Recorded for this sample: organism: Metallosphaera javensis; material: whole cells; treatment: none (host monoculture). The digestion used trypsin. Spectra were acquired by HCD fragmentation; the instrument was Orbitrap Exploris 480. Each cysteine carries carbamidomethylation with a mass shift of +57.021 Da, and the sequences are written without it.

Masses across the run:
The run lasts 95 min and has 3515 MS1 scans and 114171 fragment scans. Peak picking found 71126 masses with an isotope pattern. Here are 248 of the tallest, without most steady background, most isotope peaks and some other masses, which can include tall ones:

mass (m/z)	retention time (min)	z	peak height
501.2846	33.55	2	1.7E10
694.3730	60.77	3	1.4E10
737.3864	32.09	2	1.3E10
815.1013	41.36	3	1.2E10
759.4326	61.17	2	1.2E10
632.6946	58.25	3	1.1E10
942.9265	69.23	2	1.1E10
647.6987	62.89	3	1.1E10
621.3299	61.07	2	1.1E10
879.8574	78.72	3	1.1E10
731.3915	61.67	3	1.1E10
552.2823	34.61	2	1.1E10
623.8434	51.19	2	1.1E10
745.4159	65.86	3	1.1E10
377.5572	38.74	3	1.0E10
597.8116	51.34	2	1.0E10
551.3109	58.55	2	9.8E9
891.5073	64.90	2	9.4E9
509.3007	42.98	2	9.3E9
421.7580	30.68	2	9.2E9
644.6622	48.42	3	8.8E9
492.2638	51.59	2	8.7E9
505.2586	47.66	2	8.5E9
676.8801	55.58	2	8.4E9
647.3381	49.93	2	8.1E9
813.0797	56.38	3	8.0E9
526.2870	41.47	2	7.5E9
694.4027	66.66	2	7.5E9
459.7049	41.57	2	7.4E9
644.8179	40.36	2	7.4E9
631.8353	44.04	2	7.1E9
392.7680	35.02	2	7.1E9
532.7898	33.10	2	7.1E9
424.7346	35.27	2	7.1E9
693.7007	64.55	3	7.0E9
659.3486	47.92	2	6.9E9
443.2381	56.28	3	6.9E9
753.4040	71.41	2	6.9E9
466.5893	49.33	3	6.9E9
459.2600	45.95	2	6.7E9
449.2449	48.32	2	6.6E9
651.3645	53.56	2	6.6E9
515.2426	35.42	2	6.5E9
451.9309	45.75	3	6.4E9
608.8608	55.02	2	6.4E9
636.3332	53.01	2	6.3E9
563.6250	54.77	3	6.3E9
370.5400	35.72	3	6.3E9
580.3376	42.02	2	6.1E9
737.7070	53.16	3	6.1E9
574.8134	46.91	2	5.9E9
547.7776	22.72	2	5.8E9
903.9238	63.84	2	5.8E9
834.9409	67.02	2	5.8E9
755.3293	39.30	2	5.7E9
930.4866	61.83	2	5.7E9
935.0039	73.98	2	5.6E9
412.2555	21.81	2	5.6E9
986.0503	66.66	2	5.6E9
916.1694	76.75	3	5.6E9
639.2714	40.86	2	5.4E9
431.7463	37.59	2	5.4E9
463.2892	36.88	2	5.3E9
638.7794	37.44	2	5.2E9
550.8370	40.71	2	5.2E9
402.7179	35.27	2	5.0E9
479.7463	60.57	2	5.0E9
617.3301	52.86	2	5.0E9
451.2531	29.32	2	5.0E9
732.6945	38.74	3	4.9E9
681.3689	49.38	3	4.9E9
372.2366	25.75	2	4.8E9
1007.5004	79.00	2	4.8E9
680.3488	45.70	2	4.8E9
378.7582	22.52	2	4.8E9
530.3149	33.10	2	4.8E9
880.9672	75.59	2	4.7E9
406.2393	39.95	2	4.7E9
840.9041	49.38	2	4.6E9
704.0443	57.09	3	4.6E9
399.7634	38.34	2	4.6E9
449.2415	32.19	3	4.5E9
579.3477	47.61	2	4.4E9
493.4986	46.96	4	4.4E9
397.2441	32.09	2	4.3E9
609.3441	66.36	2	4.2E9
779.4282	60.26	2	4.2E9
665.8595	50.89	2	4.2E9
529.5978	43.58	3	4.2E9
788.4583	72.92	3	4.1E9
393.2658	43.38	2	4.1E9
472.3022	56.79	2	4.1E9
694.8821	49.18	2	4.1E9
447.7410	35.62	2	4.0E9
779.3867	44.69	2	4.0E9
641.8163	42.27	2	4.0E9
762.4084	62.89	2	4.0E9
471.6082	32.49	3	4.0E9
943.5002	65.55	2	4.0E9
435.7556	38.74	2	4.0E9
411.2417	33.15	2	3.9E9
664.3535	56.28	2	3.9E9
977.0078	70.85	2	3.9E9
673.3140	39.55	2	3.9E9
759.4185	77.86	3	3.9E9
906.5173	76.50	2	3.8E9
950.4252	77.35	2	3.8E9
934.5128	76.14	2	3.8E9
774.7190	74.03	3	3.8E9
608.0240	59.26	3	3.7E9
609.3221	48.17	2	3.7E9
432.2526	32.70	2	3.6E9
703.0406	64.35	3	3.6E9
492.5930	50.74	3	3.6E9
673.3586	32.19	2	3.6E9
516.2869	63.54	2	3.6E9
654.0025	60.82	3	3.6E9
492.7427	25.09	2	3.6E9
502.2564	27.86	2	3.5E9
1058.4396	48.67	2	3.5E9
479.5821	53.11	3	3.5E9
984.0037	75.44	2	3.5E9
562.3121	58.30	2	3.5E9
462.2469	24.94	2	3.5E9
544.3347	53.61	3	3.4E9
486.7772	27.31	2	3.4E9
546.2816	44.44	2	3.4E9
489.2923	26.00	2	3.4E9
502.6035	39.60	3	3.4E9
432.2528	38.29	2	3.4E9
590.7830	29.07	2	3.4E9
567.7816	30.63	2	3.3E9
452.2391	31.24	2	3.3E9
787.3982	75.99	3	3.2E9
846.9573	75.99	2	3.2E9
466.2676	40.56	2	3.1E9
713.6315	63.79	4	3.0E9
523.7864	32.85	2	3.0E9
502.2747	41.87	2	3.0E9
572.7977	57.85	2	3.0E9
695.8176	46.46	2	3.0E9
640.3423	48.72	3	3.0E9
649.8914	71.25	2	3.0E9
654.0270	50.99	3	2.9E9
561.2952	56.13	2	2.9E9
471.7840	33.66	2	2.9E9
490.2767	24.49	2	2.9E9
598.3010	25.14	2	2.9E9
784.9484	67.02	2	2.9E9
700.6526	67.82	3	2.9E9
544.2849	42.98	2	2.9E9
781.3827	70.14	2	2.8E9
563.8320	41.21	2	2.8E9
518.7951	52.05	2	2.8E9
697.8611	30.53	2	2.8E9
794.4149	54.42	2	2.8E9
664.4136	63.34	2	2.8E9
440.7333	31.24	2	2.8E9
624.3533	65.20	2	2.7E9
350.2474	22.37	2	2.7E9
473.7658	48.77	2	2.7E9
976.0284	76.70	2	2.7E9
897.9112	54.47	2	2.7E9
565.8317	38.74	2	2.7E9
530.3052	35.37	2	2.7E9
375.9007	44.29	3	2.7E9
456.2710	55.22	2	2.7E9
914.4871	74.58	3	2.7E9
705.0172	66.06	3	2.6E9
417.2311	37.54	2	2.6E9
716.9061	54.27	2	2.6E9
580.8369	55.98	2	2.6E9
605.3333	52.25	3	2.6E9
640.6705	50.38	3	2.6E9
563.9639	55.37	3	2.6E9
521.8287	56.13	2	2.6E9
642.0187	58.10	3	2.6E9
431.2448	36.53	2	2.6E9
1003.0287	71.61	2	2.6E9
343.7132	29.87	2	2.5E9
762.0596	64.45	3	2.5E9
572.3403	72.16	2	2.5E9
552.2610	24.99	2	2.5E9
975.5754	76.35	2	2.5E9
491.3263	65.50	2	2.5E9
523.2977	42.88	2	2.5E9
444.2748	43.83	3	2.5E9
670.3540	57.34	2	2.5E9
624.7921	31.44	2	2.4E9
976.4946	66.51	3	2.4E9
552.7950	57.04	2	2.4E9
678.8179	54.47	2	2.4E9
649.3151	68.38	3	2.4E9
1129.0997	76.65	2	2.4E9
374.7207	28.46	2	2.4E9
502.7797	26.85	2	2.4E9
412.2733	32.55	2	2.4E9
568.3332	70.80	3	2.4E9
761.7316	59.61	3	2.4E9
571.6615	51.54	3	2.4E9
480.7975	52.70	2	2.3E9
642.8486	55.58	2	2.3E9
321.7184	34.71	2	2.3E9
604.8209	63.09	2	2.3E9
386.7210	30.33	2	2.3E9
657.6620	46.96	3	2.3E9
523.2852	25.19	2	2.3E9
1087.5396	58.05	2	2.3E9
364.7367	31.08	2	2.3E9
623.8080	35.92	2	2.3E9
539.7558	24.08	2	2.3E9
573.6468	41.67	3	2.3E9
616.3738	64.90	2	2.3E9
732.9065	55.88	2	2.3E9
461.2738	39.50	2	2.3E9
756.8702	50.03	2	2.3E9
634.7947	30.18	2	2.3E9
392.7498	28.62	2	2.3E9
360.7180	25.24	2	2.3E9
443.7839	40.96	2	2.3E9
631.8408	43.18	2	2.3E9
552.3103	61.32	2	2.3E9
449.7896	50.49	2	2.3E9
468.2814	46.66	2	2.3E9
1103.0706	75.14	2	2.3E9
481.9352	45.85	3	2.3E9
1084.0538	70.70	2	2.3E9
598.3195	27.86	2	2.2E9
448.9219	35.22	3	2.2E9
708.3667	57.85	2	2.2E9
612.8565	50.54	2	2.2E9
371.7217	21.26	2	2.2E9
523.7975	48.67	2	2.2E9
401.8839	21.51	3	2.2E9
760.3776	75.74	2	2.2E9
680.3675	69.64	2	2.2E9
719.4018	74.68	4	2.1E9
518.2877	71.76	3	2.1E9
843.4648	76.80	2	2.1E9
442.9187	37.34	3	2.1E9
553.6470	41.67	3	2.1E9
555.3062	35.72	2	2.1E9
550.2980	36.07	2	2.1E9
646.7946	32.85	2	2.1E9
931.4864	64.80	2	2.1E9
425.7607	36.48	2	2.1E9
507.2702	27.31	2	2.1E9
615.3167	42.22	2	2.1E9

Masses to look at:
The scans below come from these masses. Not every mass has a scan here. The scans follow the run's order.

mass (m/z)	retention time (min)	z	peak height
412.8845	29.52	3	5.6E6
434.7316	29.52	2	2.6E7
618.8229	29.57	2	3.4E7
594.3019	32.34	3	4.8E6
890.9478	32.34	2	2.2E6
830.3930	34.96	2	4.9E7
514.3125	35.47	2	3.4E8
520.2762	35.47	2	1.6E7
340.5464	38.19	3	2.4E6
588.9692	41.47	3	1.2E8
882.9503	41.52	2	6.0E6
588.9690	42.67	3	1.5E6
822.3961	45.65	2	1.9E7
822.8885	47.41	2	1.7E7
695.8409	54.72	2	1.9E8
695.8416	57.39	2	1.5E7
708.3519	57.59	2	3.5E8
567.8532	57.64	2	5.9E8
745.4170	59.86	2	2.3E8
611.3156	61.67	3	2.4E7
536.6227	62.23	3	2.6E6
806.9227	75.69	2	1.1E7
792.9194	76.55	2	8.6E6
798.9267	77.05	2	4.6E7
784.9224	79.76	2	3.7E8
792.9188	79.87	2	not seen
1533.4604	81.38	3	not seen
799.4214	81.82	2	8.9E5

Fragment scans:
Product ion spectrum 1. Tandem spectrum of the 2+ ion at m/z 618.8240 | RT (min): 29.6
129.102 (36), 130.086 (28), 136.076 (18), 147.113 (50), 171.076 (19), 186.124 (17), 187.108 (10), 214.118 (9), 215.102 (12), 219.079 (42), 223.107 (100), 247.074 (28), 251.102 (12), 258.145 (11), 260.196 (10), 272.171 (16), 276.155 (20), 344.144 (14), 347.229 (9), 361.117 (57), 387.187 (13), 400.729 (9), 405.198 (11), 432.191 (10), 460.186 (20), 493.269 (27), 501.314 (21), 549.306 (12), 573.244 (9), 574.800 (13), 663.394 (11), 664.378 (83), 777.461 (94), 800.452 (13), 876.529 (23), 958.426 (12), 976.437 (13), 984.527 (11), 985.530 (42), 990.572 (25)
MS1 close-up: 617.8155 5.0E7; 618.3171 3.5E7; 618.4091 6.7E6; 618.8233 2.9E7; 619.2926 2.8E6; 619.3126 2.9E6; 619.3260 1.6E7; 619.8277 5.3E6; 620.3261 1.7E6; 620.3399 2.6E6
Identified fragments:
- 272.171: y2
- 501.314: y4
- 664.378: y5
- 777.461: y6
- 876.529: y7
- 990.572: y8
- 247.074: b2
- 361.117: b3
- 460.186: b4
- 219.079: a2
- 432.191: a4
- 186.124: NV-CO internal
- 214.118: NV internal
- 136.076: imm(Y)
Interpretation: DMNVIYTKPR [99%]
Further peaks fit a co-eluting peptide: SYGGAHIAMSIK/2 at m/z 617.82, with y1 147.113, b2 251.102, y2 260.196, y3 347.229, y5 549.306, b6 573.244, y10 984.527

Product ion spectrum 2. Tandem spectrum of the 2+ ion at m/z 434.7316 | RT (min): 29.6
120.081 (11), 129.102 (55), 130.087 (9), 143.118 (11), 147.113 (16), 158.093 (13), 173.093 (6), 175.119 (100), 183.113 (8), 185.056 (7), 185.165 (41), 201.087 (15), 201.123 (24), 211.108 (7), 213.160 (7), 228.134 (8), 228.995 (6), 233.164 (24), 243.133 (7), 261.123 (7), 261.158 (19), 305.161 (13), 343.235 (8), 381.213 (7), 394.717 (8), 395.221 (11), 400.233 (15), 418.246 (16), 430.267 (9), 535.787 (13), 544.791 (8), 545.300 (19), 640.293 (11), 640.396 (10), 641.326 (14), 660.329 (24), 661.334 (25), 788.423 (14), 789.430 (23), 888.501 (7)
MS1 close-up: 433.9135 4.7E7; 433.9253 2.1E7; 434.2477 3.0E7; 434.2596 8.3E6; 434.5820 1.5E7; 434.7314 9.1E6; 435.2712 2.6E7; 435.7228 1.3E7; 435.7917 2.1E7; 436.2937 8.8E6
Identified fragments: -
Interpretation: not identified

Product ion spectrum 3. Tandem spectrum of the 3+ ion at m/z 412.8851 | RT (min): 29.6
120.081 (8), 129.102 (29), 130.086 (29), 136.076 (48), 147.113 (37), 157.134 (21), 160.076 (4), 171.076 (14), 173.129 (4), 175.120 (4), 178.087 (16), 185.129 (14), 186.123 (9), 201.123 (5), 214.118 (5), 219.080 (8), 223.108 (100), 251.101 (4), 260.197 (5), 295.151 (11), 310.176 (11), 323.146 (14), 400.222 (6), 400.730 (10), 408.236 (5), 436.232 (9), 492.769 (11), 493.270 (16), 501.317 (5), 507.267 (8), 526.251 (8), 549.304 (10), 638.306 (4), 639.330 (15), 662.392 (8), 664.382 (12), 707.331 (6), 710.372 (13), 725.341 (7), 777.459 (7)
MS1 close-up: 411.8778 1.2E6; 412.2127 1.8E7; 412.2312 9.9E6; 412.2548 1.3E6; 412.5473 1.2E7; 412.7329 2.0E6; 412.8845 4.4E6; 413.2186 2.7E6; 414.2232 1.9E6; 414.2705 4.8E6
The same neutral mass as scan 1, at another charge and at about the same time. Shared peaks include scan 1's y4, y5 and y6.
Identified fragments:
- 175.120: y1
- 501.317: y4
- 664.382: y5
- 777.459: y6
- 219.080: a2
- 136.076: imm(Y)
Interpretation: DMNVIYTKPR [90%]

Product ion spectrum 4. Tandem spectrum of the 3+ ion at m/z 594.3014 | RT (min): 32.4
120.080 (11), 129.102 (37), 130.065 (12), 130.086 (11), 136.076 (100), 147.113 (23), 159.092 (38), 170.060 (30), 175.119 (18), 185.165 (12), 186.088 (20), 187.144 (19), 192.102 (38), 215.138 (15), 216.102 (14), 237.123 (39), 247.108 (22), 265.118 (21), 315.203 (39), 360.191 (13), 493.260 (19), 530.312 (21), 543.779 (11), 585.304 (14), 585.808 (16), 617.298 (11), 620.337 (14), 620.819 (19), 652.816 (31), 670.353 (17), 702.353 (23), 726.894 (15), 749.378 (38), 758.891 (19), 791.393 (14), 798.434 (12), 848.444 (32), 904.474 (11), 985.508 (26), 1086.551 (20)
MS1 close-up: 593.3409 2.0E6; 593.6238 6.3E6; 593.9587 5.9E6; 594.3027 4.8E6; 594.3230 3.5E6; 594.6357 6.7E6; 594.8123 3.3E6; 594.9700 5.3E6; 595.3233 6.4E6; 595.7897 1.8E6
Identified fragments:
- 175.119: y1
- 620.337: y6
- 749.378: y7
- 848.444: y8
- 985.508: y9
- 493.260: y9^2
- 1086.551: y10
- 543.779: y10^2
- 617.298: y11^2
- 652.816: y12^2
- 702.353: y13^2
- 758.891: y14^2
- 265.118: b2
- 620.819: y12-CH4SO^2
- 670.353: y13-CH4SO^2
- 726.894: y14-CH4SO^2
- 247.108: b2-H2O
- 360.191: b3-H2O
- 237.123: a2
- 187.144: TL-CO internal
- 215.138: TL internal
- 136.076: imm(Y)
Interpretation: YTLVAM(ox)THVETSTGVR [99%]

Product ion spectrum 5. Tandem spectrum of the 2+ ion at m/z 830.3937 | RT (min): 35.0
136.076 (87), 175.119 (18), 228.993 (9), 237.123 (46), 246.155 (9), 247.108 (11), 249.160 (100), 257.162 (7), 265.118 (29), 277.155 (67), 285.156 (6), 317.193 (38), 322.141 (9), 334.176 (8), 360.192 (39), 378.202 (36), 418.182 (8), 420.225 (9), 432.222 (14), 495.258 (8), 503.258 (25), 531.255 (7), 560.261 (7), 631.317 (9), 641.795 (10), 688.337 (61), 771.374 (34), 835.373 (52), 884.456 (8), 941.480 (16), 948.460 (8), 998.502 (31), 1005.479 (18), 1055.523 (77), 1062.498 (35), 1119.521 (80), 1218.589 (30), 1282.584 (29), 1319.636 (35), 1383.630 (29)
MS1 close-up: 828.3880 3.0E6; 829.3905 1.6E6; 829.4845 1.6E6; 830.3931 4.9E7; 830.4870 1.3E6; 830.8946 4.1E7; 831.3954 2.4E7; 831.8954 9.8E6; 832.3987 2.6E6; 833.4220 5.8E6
Identified fragments:
- 175.119: y1
- 246.155: y2
- 317.193: y3
- 432.222: y4
- 503.258: y5
- 631.317: y6
- 688.337: y7
- 835.373: y8
- 948.460: y9
- 1005.479: y10
- 1062.498: y11
- 1119.521: y12
- 560.261: y12^2
- 1282.584: y13
- 641.795: y13^2
- 1383.630: y14
- 277.155: b2
- 378.202: b3
- 771.374: y8-CH4SO
- 884.456: y9-CH4SO
- 941.480: y10-CH4SO
- 998.502: y11-CH4SO
- 1055.523: y12-CH4SO
- 1218.589: y13-CH4SO
- 1319.636: y14-CH4SO
- 360.192: b3-H2O
- 249.160: a2
- 237.123: YT-CO internal
- 247.108: YT-H2O internal
- 265.118: YT internal
- 285.156: GGGI internal
- 322.141: TYG internal
- 136.076: imm(Y)
Interpretation: IYTYGGGIM(ox)GQADAAR [99%]

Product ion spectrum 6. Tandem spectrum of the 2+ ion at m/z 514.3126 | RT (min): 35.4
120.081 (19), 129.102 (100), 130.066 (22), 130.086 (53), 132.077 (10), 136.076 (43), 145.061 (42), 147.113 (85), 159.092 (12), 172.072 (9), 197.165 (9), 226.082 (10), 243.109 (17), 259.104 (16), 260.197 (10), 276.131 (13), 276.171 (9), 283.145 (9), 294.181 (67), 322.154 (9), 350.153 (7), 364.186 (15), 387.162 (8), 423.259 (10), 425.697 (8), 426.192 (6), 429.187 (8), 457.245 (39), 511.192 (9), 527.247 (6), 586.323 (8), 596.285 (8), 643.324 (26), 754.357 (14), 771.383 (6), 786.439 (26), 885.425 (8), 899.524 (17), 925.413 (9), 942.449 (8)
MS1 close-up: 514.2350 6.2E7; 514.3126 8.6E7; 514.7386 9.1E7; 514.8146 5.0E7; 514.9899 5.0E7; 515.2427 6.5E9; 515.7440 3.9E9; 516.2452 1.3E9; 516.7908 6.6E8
Identified fragments:
- 147.113: y1
- 260.197: y2
- 423.259: y3
- 586.323: y4
- 786.439: y6
- 899.524: y7
- 129.102: y1-H2O
- 130.086: y1-NH3
- 294.181: b5-H2O^2
- 364.186: SLY internal
- 527.247: SLYY internal
- 136.076: imm(Y)
Interpretation: KLSLYYLK [99%]

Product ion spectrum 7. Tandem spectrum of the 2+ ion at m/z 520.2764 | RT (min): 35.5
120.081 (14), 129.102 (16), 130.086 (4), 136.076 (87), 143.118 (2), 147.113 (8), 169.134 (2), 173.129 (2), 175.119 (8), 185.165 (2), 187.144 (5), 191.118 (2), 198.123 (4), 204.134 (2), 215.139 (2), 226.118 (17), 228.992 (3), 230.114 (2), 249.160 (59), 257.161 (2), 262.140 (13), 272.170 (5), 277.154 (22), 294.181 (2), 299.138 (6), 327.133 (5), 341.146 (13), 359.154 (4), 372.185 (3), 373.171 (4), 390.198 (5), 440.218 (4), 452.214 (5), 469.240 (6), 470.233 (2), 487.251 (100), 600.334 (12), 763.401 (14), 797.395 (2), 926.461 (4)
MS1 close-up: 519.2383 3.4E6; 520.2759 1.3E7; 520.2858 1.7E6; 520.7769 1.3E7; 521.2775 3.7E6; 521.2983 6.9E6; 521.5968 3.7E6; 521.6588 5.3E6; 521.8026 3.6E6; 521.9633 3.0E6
Identified fragments:
- 147.113: y1
- 262.140: y2
- 390.198: y3
- 487.251: y4
- 600.334: y5
- 763.401: y6
- 926.461: y7
- 277.154: b2
- 440.218: b3
- 129.102: y1-H2O
- 130.086: y1-NH3
- 372.185: y3-H2O
- 373.171: y3-NH3
- 469.240: y4-H2O
- 249.160: a2
- 198.123: PQ-CO internal
- 226.118: PQ internal
- 299.138: YY-CO internal
- 327.133: YY internal
- 341.146: PQD internal
- 136.076: imm(Y)
Interpretation: LYYIPQDK [99%]

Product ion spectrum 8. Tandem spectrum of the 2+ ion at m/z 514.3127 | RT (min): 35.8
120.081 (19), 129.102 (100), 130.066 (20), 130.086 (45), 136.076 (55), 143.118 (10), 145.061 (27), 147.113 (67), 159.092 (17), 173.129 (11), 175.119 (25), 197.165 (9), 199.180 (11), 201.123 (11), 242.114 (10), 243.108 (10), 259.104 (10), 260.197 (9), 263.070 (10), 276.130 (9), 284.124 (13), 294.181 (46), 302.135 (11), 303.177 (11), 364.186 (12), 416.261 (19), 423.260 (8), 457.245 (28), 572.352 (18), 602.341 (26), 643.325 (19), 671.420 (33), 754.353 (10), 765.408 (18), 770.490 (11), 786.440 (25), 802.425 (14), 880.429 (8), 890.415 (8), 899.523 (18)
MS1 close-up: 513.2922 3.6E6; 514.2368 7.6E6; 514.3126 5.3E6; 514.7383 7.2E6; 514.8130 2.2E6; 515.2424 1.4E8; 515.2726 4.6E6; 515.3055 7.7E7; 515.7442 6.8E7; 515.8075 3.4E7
Same precursor as scan 6 and at about the same time. Shared peaks include scan 6's y1, y2, y3, y6 and y7.
Identified fragments:
- 147.113: y1
- 260.197: y2
- 423.260: y3
- 786.440: y6
- 899.523: y7
- 129.102: y1-H2O
- 130.086: y1-NH3
- 294.181: b5-H2O^2
- 364.186: SLY internal
- 136.076: imm(Y)
Interpretation: KLSLYYLK [99%]
Further peaks fit a co-eluting peptide: M(ox)DYWIQR/2 at m/z 514.24, with y1 175.119, b2 263.070, y2 303.177, y3 416.261, y4 602.341, y5 765.408, y6 880.429

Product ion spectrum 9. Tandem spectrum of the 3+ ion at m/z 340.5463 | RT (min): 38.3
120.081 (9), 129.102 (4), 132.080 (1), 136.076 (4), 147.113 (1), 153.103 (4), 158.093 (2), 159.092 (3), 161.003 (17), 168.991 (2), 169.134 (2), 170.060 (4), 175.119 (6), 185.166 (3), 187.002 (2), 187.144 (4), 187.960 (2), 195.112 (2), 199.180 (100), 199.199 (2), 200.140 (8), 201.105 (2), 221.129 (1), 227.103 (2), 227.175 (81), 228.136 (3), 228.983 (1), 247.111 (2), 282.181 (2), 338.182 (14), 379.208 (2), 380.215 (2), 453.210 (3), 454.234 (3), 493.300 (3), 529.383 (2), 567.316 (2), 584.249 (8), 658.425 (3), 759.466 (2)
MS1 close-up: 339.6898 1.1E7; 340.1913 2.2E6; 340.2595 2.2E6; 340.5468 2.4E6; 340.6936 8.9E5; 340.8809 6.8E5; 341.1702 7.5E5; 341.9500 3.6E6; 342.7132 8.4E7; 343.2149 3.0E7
Identified fragments:
- 175.119: y1
- 529.383: y4
- 658.425: y5
- 759.466: y6
- 158.093: y1-NH3
- 200.140: y3-NH3^2
- 120.081: imm(F)
Interpretation: IFTELLKR [90%]

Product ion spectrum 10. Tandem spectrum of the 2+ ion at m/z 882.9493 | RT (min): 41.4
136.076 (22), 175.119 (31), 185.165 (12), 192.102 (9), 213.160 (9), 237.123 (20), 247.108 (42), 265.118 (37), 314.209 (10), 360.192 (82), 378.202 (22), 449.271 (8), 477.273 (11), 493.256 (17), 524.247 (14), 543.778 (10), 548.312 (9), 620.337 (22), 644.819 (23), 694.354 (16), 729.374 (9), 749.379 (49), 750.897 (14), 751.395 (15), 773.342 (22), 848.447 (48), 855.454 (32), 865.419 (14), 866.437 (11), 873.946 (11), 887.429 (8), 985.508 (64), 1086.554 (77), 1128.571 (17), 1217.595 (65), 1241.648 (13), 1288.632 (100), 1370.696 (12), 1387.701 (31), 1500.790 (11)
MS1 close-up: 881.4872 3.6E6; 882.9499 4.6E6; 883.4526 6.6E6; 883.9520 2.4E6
Compared with scan 4, the neutral mass is about 16.00 Da lighter. The peaks in common include scan 4's y1, y6, y7, y8, y9, y9^2, y10 and y10^2. Shifted by that mass, divided by the ion's charge: scan 4's y12^2 to 644.819, y13^2 to 694.354, y14^2 to 750.897.
Identified fragments:
- 175.119: y1
- 620.337: y6
- 749.379: y7
- 848.447: y8
- 985.508: y9
- 493.256: y9^2
- 1086.554: y10
- 543.778: y10^2
- 1217.595: y11
- 1288.632: y12
- 644.819: y12^2
- 1387.701: y13
- 694.354: y13^2
- 1500.790: y14
- 750.897: y14^2
- 265.118: b2
- 378.202: b3
- 477.273: b4
- 548.312: b5
- 247.108: b2-H2O
- 360.192: b3-H2O
- 237.123: a2
- 873.946: precursor-H2O^2
- 185.165: LV-CO internal
- 213.160: LV internal
- 314.209: TLV internal
- 136.076: imm(Y)
- 751.395: y14^2 13C
Interpretation: YTLVAMTHVETSTGVR [99%]

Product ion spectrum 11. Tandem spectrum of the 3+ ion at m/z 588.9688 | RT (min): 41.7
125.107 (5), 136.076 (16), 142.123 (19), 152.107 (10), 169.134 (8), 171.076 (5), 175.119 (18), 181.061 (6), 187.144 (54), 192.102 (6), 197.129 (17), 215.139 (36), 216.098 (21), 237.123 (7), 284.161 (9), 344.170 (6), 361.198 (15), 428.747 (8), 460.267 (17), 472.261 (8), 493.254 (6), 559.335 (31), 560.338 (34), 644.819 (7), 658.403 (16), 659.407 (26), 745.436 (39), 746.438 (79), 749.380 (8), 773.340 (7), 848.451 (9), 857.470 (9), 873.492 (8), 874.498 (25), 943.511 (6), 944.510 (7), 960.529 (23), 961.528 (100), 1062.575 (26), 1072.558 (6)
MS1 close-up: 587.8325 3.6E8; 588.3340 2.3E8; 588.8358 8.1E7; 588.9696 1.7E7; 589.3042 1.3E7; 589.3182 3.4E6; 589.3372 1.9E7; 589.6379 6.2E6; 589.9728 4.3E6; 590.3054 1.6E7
Same neutral mass as scan 10, at another charge and at about the same time. The peaks in common include that scan's y1, y7, y8, y9^2 and y12^2.
Identified fragments:
- 175.119: y1
- 749.380: y7
- 848.451: y8
- 493.254: y9^2
- 644.819: y12^2
- 237.123: a2
- 136.076: imm(Y)
Interpretation: YTLVAMTHVETSTGVR [90%]
Further peaks fit a co-eluting peptide: LTSQSVVVWR/2 at m/z 587.83, with b2 215.139, y2 361.198, y3 460.267, y4 559.335, y5 658.403, y6 745.436, y7 873.492, y8 960.529

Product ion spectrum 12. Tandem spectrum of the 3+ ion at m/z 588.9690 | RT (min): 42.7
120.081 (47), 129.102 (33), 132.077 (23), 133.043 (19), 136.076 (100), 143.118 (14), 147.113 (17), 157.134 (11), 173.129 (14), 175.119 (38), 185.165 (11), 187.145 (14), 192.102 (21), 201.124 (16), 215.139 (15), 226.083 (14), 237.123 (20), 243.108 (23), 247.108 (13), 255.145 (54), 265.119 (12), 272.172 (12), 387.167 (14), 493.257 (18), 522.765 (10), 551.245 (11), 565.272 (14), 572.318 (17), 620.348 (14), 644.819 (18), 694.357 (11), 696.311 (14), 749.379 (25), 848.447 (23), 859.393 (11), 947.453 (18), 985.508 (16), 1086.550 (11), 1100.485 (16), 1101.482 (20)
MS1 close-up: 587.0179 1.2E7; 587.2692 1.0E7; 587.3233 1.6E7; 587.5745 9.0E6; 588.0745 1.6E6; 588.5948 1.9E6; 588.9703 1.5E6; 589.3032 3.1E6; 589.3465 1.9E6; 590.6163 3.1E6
Same precursor as scan 11. The peaks in common include that scan's y1, y7, y8, y9^2 and y12^2.
Identified fragments:
- 175.119: y1
- 749.379: y7
- 848.447: y8
- 985.508: y9
- 493.257: y9^2
- 1086.550: y10
- 644.819: y12^2
- 694.357: y13^2
- 265.119: b2
- 247.108: b2-H2O
- 237.123: a2
- 136.076: imm(Y)
Interpretation: YTLVAMTHVETSTGVR [99%]

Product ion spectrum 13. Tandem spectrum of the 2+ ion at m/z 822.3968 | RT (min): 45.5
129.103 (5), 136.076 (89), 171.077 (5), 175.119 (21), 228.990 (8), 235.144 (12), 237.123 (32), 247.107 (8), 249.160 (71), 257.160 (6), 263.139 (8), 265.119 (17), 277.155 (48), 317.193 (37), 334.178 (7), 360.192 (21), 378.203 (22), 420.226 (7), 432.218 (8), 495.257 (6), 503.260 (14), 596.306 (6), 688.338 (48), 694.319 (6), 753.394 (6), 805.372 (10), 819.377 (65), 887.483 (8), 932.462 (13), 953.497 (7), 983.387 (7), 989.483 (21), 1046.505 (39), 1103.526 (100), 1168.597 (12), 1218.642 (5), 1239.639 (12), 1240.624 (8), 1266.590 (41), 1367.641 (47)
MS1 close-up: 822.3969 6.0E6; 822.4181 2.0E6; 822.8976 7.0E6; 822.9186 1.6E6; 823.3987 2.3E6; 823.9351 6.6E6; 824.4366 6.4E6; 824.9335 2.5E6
Against scan 5, this peptide measures about 15.99 Da lighter. Shared peaks include that scan's b2, b3, y1, y3, y4, y5 and y7. Moved by the same mass: scan 5's y8 to 819.377, y9 to 932.462, y10 to 989.483, y11 to 1046.505, y12 to 1103.526.
Identified fragments:
- 175.119: y1
- 317.193: y3
- 432.218: y4
- 503.260: y5
- 688.338: y7
- 819.377: y8
- 932.462: y9
- 989.483: y10
- 1046.505: y11
- 1103.526: y12
- 1266.590: y13
- 1367.641: y14
- 277.155: b2
- 378.203: b3
- 360.192: b3-H2O
- 694.319: b7-H2O
- 249.160: a2
- 237.123: YT-CO internal
- 247.107: YT-H2O internal
- 265.119: YT internal
- 136.076: imm(Y)
Interpretation: IYTYGGGIMGQADAAR [99%]

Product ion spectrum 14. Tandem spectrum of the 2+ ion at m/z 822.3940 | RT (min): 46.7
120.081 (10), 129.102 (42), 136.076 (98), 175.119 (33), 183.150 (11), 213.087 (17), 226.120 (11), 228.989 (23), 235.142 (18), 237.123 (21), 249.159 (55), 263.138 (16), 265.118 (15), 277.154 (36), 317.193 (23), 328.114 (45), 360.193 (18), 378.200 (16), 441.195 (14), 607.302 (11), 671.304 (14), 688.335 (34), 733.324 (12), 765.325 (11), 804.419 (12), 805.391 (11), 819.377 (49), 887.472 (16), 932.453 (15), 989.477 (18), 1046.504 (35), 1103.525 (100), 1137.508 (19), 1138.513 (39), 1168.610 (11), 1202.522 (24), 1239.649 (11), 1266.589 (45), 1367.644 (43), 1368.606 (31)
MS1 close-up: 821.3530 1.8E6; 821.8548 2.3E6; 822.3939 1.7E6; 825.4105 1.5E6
Same precursor as scan 13. Recurring here: that scan's y7, y8, y9, y10, y11, y12, y13 and y14.
Identified fragments:
- 175.119: y1
- 317.193: y3
- 688.335: y7
- 819.377: y8
- 932.453: y9
- 989.477: y10
- 1046.504: y11
- 1103.525: y12
- 1266.589: y13
- 1367.644: y14
- 277.154: b2
- 378.200: b3
- 671.304: y7-NH3
- 360.193: b3-H2O
- 249.159: a2
- 237.123: YT-CO internal
- 265.118: YT internal
- 136.076: imm(Y)
Interpretation: IYTYGGGIMGQADAAR [99%]

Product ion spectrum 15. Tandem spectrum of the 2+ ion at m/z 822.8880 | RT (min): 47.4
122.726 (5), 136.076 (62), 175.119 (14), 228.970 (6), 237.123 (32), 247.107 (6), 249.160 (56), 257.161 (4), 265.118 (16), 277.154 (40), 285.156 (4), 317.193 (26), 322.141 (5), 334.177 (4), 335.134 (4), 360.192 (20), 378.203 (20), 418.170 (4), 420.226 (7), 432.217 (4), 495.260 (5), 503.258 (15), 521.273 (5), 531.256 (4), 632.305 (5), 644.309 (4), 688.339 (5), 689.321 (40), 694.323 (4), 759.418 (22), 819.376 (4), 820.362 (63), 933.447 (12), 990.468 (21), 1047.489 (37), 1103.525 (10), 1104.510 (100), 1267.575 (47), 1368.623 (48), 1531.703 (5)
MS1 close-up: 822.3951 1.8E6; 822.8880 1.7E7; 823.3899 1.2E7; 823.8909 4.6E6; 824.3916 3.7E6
Against scan 13, this peptide measures about 0.98 Da heavier. Recurring here: that scan's b2, b3, y1, y3, y4 and y5. Shifted by that mass: scan 13's y7 to 689.321, y8 to 820.362, y9 to 933.447, y10 to 990.468, y11 to 1047.489.
Identified fragments:
- 175.119: y1
- 317.193: y3
- 432.217: y4
- 503.258: y5
- 632.305: y6
- 689.321: y7
- 820.362: y8
- 933.447: y9
- 990.468: y10
- 1047.489: y11
- 1104.510: y12
- 1267.575: y13
- 1368.623: y14
- 277.154: b2
- 378.203: b3
- 360.192: b3-H2O
- 694.323: b7-H2O
- 249.160: a2
- 237.123: YT-CO internal
- 247.107: YT-H2O internal
- 265.118: YT internal
- 285.156: GGGI internal
- 322.141: TYG internal
- 335.134: YGGG internal
- 136.076: imm(Y)
Interpretation: IYTYGGGIMGQ(deam)ADAAR [99%]

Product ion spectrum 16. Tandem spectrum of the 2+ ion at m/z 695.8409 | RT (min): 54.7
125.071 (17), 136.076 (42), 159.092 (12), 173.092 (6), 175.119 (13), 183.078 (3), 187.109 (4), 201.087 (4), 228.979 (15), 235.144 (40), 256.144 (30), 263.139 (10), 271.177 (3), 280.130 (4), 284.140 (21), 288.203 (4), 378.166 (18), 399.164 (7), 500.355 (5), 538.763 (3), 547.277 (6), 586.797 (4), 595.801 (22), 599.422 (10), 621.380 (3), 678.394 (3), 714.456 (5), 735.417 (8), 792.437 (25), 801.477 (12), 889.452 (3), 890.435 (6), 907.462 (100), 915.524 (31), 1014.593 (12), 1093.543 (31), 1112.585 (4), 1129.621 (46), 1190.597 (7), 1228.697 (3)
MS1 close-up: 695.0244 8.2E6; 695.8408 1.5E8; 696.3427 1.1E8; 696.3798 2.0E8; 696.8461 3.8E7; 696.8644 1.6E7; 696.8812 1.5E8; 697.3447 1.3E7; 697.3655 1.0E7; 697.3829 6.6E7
Identified fragments:
- 175.119: y1
- 288.203: y2
- 678.394: y6
- 735.417: y7
- 792.437: y8
- 907.462: y9
- 1093.543: y10
- 547.277: y10^2
- 1190.597: y11
- 595.801: y11^2
- 201.087: b2
- 271.177: y2-NH3
- 890.435: y9-NH3
- 538.763: y10-NH3^2
- 183.078: b2-H2O
- 280.130: b3-H2O
- 173.092: a2
- 256.144: PW-CO internal
- 284.140: PW internal
- 399.164: PWN(deam) internal
- 136.076: imm(Y)
- 159.092: imm(W)
Interpretation: EAPWN(deam)GGGGYIIR [99%]

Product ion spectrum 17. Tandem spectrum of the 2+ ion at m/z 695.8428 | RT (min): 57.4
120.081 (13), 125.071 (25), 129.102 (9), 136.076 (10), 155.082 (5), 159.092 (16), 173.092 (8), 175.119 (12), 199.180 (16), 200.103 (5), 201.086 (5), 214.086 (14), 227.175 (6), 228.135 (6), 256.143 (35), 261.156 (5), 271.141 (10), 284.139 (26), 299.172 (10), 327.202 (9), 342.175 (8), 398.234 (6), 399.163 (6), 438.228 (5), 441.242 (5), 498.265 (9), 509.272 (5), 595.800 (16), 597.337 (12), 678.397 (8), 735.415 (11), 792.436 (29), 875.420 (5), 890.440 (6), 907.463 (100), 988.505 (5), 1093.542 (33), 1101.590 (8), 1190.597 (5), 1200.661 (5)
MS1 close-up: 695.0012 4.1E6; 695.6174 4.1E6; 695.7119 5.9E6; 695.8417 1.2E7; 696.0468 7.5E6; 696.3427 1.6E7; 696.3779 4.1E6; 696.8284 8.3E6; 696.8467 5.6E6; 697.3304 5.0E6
Same precursor as scan 16, but 3 min later. Recurring here: that scan's y1, y6, y7, y8, y9, y10, y11 and y11^2.
Identified fragments:
- 175.119: y1
- 678.397: y6
- 735.415: y7
- 792.436: y8
- 907.463: y9
- 1093.542: y10
- 1190.597: y11
- 595.800: y11^2
- 201.086: b2
- 890.440: y9-NH3
- 173.092: a2
- 199.180: II-CO internal
- 227.175: II internal
- 256.143: PW-CO internal
- 284.139: PW internal
- 399.163: PWN(deam) internal
- 136.076: imm(Y)
- 159.092: imm(W)
Interpretation: EAPWN(deam)GGGGYIIR [99%]

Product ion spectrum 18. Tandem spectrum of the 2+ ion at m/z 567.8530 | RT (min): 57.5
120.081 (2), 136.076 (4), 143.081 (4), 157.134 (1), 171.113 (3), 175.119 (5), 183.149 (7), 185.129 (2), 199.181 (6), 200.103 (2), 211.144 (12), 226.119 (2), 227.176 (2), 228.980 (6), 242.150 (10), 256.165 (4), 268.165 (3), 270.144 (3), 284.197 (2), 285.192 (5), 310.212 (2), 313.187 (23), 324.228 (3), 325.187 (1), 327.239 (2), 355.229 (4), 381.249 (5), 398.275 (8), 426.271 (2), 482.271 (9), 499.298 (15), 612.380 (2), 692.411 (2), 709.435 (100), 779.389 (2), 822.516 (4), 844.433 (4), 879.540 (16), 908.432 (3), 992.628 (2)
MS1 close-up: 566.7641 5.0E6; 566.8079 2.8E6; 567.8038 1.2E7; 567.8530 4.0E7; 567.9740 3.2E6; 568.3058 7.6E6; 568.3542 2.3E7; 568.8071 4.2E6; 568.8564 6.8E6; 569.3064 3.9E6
Identified fragments:
- 175.119: y1
- 499.298: y4
- 612.380: y5
- 709.435: y6
- 822.516: y7
- 879.540: y8
- 992.628: y9
- 143.081: b2
- 256.165: b3
- 313.187: b4
- 426.271: b5
- 482.271: y4-NH3
- 692.411: y6-NH3
- 285.192: a4
- 398.275: a5
- 157.134: AL-CO internal
- 171.113: LG internal
- 183.149: LP-CO internal
- 185.129: AL internal
- 211.144: LP internal
- 226.119: PQ internal
- 242.150: ALG internal
- 268.165: GLP internal
- 284.197: LGL internal
- 324.228: LPI internal
- 325.187: PQV internal
- 381.249: LGLP internal
Interpretation: AALGLPIPQVR [99%]

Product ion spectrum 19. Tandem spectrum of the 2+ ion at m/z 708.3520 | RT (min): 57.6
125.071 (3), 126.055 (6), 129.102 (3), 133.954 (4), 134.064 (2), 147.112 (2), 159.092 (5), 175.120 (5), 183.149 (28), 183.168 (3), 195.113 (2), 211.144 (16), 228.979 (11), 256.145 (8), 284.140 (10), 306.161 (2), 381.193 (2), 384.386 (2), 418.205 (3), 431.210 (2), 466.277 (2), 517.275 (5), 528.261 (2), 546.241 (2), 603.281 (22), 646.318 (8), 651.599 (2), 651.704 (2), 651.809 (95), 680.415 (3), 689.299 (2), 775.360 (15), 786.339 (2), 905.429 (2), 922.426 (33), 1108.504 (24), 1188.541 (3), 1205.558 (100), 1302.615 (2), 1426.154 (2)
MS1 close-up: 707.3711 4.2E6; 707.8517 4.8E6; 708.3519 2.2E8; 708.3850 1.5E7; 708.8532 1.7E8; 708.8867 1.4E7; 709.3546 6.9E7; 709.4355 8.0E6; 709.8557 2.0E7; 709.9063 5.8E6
Identified fragments:
- 175.120: y1
- 418.205: y3
- 517.275: y4
- 646.318: y5
- 775.360: y6
- 922.426: y7
- 1108.504: y8
- 1205.558: y9
- 603.281: y9^2
- 1302.615: y10
- 651.809: y10^2
- 211.144: b2
- 546.241: y8-NH3^2
- 1188.541: y9-NH3
- 183.149: a2
- 195.113: PP internal
- 256.145: PW-CO internal
- 284.140: PW internal
- 381.193: PPW internal
- 431.210: PWF internal
- 528.261: PPWF internal
- 159.092: imm(W)
Interpretation: LPPWFEEVNER [99%]

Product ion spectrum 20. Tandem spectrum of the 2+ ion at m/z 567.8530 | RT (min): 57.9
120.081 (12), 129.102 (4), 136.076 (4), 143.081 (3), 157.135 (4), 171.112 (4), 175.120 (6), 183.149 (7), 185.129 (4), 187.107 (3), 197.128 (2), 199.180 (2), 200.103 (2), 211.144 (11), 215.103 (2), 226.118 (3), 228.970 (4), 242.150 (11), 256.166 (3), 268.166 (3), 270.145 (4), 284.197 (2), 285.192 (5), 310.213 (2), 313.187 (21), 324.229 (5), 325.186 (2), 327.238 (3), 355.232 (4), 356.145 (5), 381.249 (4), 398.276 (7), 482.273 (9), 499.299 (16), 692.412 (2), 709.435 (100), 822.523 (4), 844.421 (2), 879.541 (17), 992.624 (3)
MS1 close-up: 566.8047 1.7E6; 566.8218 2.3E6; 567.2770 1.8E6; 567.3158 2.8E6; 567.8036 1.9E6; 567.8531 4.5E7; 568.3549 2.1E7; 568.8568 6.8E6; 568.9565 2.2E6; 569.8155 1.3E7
The same precursor as scan 18 and at about the same time. Shared peaks include that scan's b3, b4, y1, y4, y6, y7, y8 and y9.
Identified fragments:
- 175.120: y1
- 499.299: y4
- 709.435: y6
- 822.523: y7
- 879.541: y8
- 992.624: y9
- 143.081: b2
- 256.166: b3
- 313.187: b4
- 482.273: y4-NH3
- 692.412: y6-NH3
- 285.192: a4
- 157.135: AL-CO internal
- 171.112: LG internal
- 183.149: LP-CO internal
- 185.129: AL internal
- 211.144: LP internal
- 226.118: PQ internal
- 242.150: ALG internal
- 268.166: GLP internal
- 284.197: LGL internal
- 324.229: LPI internal
- 325.186: PQV internal
- 355.232: ALGL internal
- 381.249: LGLP internal
Interpretation: AALGLPIPQVR [99%]

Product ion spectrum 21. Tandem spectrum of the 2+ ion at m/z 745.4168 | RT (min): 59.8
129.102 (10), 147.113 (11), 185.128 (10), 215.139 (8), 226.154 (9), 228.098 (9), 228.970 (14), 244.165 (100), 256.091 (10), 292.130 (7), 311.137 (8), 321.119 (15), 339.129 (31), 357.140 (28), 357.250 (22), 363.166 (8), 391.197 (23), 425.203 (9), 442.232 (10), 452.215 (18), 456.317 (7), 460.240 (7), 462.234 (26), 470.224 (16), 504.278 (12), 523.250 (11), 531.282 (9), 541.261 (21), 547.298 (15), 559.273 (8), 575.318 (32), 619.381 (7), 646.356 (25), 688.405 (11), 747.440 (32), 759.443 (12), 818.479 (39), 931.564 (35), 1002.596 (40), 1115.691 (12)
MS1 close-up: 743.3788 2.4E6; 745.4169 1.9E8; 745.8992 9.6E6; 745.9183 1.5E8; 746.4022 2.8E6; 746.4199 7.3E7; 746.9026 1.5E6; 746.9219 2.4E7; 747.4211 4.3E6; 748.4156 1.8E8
Identified fragments:
- 147.113: y1
- 244.165: y2
- 357.250: y3
- 456.317: y4
- 619.381: y5
- 747.440: y7
- 818.479: y8
- 931.564: y9
- 1002.596: y10
- 1115.691: y11
- 559.273: b6
- 129.102: y1-H2O
- 226.154: y2-H2O
- 256.091: b3-H2O
- 357.140: b4-H2O
- 470.224: b5-H2O
- 541.261: b6-H2O
- 185.128: LA internal
- 215.139: TL internal
- 292.130: GAY internal
- 363.166: AGAY internal
- 391.197: GAYV internal
Interpretation: EGSTLALAGAYVIPK [99%]

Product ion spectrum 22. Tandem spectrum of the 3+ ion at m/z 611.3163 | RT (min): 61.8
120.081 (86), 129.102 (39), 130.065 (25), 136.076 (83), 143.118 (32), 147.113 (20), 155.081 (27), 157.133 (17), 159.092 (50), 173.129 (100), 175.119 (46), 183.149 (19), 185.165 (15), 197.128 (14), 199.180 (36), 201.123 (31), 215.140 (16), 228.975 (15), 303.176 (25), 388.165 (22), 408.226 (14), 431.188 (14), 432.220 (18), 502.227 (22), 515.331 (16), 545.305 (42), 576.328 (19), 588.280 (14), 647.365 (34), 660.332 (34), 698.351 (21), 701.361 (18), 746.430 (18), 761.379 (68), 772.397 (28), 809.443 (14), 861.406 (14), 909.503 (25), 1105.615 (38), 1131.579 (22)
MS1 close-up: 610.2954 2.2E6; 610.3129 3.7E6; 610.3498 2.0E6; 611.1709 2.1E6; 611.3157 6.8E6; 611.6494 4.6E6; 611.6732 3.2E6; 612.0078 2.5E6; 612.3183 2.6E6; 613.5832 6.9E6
Identified fragments:
- 175.119: y1
- 303.176: y2
- 432.220: y3
- 545.305: y4
- 660.332: y5
- 761.379: y6
- 1131.579: y9
- 201.123: b2
- 588.280: b5
- 701.361: b6
- 772.397: b7
- 173.129: a2
- 197.128: LT-H2O internal
- 215.140: LT internal
- 136.076: imm(Y)
- 159.092: imm(W)
Interpretation: SIYSHIAWLTDIEQR [99%]

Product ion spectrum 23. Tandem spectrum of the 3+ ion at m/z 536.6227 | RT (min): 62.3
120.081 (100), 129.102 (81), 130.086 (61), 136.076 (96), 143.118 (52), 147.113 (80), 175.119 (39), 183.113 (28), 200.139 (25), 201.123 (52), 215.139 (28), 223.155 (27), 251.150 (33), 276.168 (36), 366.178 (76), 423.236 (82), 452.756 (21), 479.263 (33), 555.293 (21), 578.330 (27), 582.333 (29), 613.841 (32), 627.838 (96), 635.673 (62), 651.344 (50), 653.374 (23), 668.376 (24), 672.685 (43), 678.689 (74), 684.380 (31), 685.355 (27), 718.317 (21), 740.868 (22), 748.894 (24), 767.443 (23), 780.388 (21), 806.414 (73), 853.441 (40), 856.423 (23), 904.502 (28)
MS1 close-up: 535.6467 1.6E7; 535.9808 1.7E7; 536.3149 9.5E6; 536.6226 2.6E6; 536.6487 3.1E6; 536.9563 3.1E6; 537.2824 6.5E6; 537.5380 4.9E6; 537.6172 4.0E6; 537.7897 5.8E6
Identified fragments:
- 147.113: y1
- 582.333: y5
- 653.374: y6
- 366.178: b3
- 479.263: b4
- 578.330: b5
- 856.423: b7
- 129.102: y1-H2O
- 130.086: y1-NH3
- 200.139: y2-H2O
- 201.123: a2
- 136.076: imm(Y)
Interpretation: DLHIVYDVAHNIAK [99%]

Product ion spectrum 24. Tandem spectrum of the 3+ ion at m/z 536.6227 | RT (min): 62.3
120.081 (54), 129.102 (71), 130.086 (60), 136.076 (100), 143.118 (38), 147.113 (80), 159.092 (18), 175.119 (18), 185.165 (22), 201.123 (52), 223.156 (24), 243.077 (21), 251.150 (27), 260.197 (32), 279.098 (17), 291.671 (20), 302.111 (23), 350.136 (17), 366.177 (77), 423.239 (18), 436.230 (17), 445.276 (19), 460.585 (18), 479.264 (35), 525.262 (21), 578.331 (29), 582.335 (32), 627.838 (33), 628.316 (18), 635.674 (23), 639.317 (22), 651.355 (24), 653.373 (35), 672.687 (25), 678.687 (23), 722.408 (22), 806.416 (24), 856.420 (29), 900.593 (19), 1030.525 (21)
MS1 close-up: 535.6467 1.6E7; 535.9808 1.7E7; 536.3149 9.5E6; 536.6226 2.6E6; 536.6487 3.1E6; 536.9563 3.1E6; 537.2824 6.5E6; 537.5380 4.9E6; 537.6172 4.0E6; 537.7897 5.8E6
Same precursor as scan 23 and at about the same time. Shared peaks include scan 23's b3, b4, b5, b7, y1, y5 and y6.
Identified fragments:
- 147.113: y1
- 445.276: y4
- 582.335: y5
- 291.671: y5^2
- 653.373: y6
- 1030.525: y9
- 460.585: y12^3
- 366.177: b3
- 479.264: b4
- 578.331: b5
- 856.420: b7
- 639.317: b11^2
- 129.102: y1-H2O
- 130.086: y1-NH3
- 201.123: a2
- 223.156: LH-CO internal
- 251.150: LH internal
- 279.098: YD internal
- 436.230: AHNI internal
- 136.076: imm(Y)
Interpretation: DLHIVYDVAHNIAK [99%]

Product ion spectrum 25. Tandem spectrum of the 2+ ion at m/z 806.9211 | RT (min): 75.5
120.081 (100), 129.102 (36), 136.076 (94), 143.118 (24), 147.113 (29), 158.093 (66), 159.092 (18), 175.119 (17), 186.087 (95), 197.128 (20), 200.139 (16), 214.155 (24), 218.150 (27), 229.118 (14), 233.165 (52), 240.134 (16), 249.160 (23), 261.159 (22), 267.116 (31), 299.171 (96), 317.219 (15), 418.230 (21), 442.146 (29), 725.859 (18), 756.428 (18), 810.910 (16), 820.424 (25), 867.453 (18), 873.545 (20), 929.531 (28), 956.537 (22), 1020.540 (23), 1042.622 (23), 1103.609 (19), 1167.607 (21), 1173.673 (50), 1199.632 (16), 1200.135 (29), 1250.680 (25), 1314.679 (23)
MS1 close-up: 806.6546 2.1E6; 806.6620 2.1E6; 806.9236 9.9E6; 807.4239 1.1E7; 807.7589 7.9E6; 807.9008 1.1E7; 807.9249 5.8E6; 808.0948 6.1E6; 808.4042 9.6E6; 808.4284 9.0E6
Identified fragments:
- 147.113: y1
- 218.150: y2
- 418.230: y4
- 820.424: y8
- 1020.540: y10
- 1167.607: y11
- 1314.679: y12
- 186.087: b2
- 299.171: b3
- 129.102: y1-H2O
- 200.139: y2-H2O
- 756.428: y8-CH4SO
- 956.537: y10-CH4SO
- 1103.609: y11-CH4SO
- 1250.680: y12-CH4SO
- 158.093: a2
- 233.165: IF-CO internal
- 261.159: IF internal
- 120.081: imm(F)
Interpretation: NAIFFTVAM(ox)AIAEAK [99%]
Further peaks fit a co-eluting peptide: MYM(ox)MLDEALAIVAK/2 at m/z 807.90, with y3 317.219, b3 442.146, y9 929.531, y10 1042.622

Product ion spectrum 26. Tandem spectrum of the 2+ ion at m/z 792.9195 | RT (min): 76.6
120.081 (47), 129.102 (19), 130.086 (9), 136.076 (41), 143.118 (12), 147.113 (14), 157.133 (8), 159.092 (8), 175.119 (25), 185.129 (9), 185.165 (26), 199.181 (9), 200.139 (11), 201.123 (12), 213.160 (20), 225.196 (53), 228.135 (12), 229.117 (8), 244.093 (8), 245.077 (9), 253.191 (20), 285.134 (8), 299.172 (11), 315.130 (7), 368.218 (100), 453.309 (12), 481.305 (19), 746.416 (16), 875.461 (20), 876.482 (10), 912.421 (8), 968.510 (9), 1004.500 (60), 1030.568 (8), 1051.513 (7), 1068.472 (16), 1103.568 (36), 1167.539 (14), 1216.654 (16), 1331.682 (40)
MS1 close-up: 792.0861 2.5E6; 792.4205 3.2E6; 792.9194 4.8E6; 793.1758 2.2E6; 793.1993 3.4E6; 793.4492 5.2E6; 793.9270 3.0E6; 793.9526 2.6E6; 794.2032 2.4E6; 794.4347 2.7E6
Identified fragments:
- 968.510: y8
Interpretation: SVM(ox)GLLLELVQETH [60%]

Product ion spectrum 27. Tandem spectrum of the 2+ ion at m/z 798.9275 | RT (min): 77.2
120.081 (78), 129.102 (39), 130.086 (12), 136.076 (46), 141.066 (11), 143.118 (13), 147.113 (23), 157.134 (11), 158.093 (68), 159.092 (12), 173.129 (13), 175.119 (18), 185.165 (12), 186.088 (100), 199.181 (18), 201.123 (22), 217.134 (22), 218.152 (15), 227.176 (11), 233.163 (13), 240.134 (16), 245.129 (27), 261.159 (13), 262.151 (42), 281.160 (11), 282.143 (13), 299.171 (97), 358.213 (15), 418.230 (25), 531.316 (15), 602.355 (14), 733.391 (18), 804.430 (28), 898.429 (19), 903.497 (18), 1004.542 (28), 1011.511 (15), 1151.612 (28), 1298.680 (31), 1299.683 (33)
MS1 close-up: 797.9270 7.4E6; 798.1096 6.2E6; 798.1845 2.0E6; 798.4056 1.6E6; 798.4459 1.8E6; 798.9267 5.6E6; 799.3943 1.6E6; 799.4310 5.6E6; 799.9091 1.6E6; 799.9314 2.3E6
Relative to scan 25, the neutral mass is about 15.99 Da lighter. Shared peaks include scan 25's b2, b3, y1, y2 and y4. Shifted by that mass: scan 25's y8 to 804.430, y10 to 1004.542, y11 to 1151.612, y12 to 1298.680.
Identified fragments:
- 147.113: y1
- 218.152: y2
- 418.230: y4
- 531.316: y5
- 602.355: y6
- 733.391: y7
- 804.430: y8
- 903.497: y9
- 1004.542: y10
- 1151.612: y11
- 1298.680: y12
- 186.088: b2
- 299.171: b3
- 129.102: y1-H2O
- 130.086: y1-NH3
- 201.123: y2-NH3
- 281.160: b3-H2O
- 282.143: b3-NH3
- 158.093: a2
- 233.163: IF-CO internal
- 261.159: IF internal
- 120.081: imm(F)
- 1299.683: y12 13C
Interpretation: NAIFFTVAMAIAEAK [99%]

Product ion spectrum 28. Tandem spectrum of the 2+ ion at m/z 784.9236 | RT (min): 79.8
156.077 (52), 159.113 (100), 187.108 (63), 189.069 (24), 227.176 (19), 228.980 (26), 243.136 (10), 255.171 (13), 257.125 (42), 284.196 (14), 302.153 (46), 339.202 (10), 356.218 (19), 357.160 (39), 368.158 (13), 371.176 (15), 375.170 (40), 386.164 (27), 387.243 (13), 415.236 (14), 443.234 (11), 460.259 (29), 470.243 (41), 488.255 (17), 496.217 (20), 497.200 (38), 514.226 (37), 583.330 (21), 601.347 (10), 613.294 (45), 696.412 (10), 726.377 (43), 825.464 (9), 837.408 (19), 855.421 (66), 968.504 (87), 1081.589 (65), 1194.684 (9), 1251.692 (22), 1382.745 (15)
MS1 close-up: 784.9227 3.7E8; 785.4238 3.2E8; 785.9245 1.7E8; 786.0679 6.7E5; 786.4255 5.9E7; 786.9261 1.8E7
Identified fragments:
- 156.077: y1
- 257.125: y2
- 386.164: y3
- 514.226: y4
- 613.294: y5
- 726.377: y6
- 855.421: y7
- 968.504: y8
- 1081.589: y9
- 1194.684: y10
- 1251.692: y11
- 1382.745: y12
- 187.108: b2
- 375.170: b4
- 488.255: b5
- 368.158: y3-H2O
- 496.217: y4-H2O
- 497.200: y4-NH3
- 837.408: y7-H2O
- 357.160: b4-H2O
- 470.243: b5-H2O
- 583.330: b6-H2O
- 696.412: b7-H2O
- 159.113: a2
- 460.259: a5
- 189.069: MG internal
- 227.176: LL internal
- 243.136: LE internal
- 284.196: GLL internal
- 302.153: MGL internal
- 356.218: LLE internal
- 415.236: MGLL internal
Interpretation: SVMGLLLELVQETH [99%]

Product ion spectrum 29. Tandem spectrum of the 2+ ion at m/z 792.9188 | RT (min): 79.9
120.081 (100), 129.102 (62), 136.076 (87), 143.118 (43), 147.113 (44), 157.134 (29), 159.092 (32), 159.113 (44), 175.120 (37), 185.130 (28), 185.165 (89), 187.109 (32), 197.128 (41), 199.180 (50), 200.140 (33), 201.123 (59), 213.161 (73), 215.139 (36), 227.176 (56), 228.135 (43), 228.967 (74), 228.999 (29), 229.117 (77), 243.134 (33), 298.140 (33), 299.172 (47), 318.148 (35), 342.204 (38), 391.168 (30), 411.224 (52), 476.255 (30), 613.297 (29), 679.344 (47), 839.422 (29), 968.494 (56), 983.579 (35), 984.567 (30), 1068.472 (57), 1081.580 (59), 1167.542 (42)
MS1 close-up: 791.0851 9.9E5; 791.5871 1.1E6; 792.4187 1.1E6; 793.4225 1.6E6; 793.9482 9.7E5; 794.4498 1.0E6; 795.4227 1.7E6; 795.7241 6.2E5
Relative to scan 28, the neutral mass is about 15.99 Da heavier. Recurring here: that scan's b2, y5, y8 and y9. Shifted by that mass: that scan's b4 to 391.168.
Identified fragments:
- 613.297: y5
- 968.494: y8
- 1081.580: y9
- 187.109: b2
- 391.168: b4
- 159.113: a2
Interpretation: SVM(ox)GLLLELVQETH [90%]

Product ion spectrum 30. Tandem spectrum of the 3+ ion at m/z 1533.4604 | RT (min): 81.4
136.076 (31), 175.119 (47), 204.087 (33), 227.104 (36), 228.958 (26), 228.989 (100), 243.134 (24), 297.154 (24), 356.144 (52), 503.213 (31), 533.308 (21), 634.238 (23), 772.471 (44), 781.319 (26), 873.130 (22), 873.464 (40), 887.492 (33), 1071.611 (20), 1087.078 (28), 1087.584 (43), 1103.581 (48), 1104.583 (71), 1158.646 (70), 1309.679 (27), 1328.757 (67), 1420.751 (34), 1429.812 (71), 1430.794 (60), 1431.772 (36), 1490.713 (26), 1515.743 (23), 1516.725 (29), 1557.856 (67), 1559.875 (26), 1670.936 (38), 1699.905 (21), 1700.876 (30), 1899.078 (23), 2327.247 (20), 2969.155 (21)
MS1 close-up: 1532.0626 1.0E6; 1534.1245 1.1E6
Identified fragments: -
Interpretation: unassigned

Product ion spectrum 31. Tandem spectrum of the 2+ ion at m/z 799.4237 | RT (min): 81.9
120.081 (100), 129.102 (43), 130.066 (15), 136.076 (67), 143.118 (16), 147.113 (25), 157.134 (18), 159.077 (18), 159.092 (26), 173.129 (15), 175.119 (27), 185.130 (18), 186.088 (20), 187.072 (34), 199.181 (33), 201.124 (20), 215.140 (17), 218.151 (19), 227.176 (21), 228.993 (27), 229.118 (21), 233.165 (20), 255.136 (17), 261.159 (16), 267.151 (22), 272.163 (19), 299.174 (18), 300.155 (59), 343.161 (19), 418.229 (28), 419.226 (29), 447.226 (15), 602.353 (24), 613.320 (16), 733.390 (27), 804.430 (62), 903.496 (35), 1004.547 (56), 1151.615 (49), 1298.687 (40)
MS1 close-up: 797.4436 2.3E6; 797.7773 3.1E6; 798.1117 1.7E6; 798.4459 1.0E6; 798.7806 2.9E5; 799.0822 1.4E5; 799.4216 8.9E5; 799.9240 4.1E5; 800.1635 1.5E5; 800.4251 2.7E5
Compared with scan 27, this peptide measures about 0.99 Da heavier. Recurring here: scan 27's y4, y6, y7, y8, y9, y10, y11 and y12. Shifted by that mass: that scan's b3 to 300.155.
Identified fragments:
- 147.113: y1
- 218.151: y2
- 418.229: y4
- 602.353: y6
- 733.390: y7
- 804.430: y8
- 903.496: y9
- 1004.547: y10
- 1151.615: y11
- 1298.687: y12
- 187.072: b2
- 300.155: b3
- 447.226: b4
- 129.102: y1-H2O
- 201.124: y2-NH3
- 159.077: a2
- 272.163: a3
- 419.226: a4
- 157.134: AI-CO internal
- 185.130: AI internal
- 233.165: IF-CO internal
- 261.159: IF internal
- 120.081: imm(F)
Interpretation: N(deam)AIFFTVAMAIAEAK [85%]

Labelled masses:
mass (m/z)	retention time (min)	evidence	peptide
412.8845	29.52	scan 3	DMNVIYTKPR
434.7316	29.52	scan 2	not assigned
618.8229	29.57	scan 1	DMNVIYTKPR
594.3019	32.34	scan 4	YTLVAM(ox)THVETSTGVR
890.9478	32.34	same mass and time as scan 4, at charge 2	YTLVAM(ox)THVETSTGVR
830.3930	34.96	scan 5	IYTYGGGIM(ox)GQADAAR
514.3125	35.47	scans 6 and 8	KLSLYYLK
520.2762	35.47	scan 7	LYYIPQDK
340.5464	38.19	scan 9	IFTELLKR
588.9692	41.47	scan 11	YTLVAMTHVETSTGVR
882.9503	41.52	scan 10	YTLVAMTHVETSTGVR
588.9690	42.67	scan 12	YTLVAMTHVETSTGVR
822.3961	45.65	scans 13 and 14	IYTYGGGIMGQADAAR
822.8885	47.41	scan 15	IYTYGGGIMGQ(deam)ADAAR
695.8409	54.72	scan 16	EAPWN(deam)GGGGYIIR
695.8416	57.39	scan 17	EAPWN(deam)GGGGYIIR
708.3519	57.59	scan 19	LPPWFEEVNER
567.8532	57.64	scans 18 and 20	AALGLPIPQVR
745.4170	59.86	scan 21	EGSTLALAGAYVIPK
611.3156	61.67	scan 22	SIYSHIAWLTDIEQR
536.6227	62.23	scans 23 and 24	DLHIVYDVAHNIAK
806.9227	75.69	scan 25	NAIFFTVAM(ox)AIAEAK
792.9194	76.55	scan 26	SVM(ox)GLLLELVQETH (uncertain)
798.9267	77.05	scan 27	NAIFFTVAMAIAEAK
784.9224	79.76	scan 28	SVMGLLLELVQETH
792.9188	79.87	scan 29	SVM(ox)GLLLELVQETH
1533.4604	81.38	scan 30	not assigned
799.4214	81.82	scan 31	N(deam)AIFFTVAMAIAEAK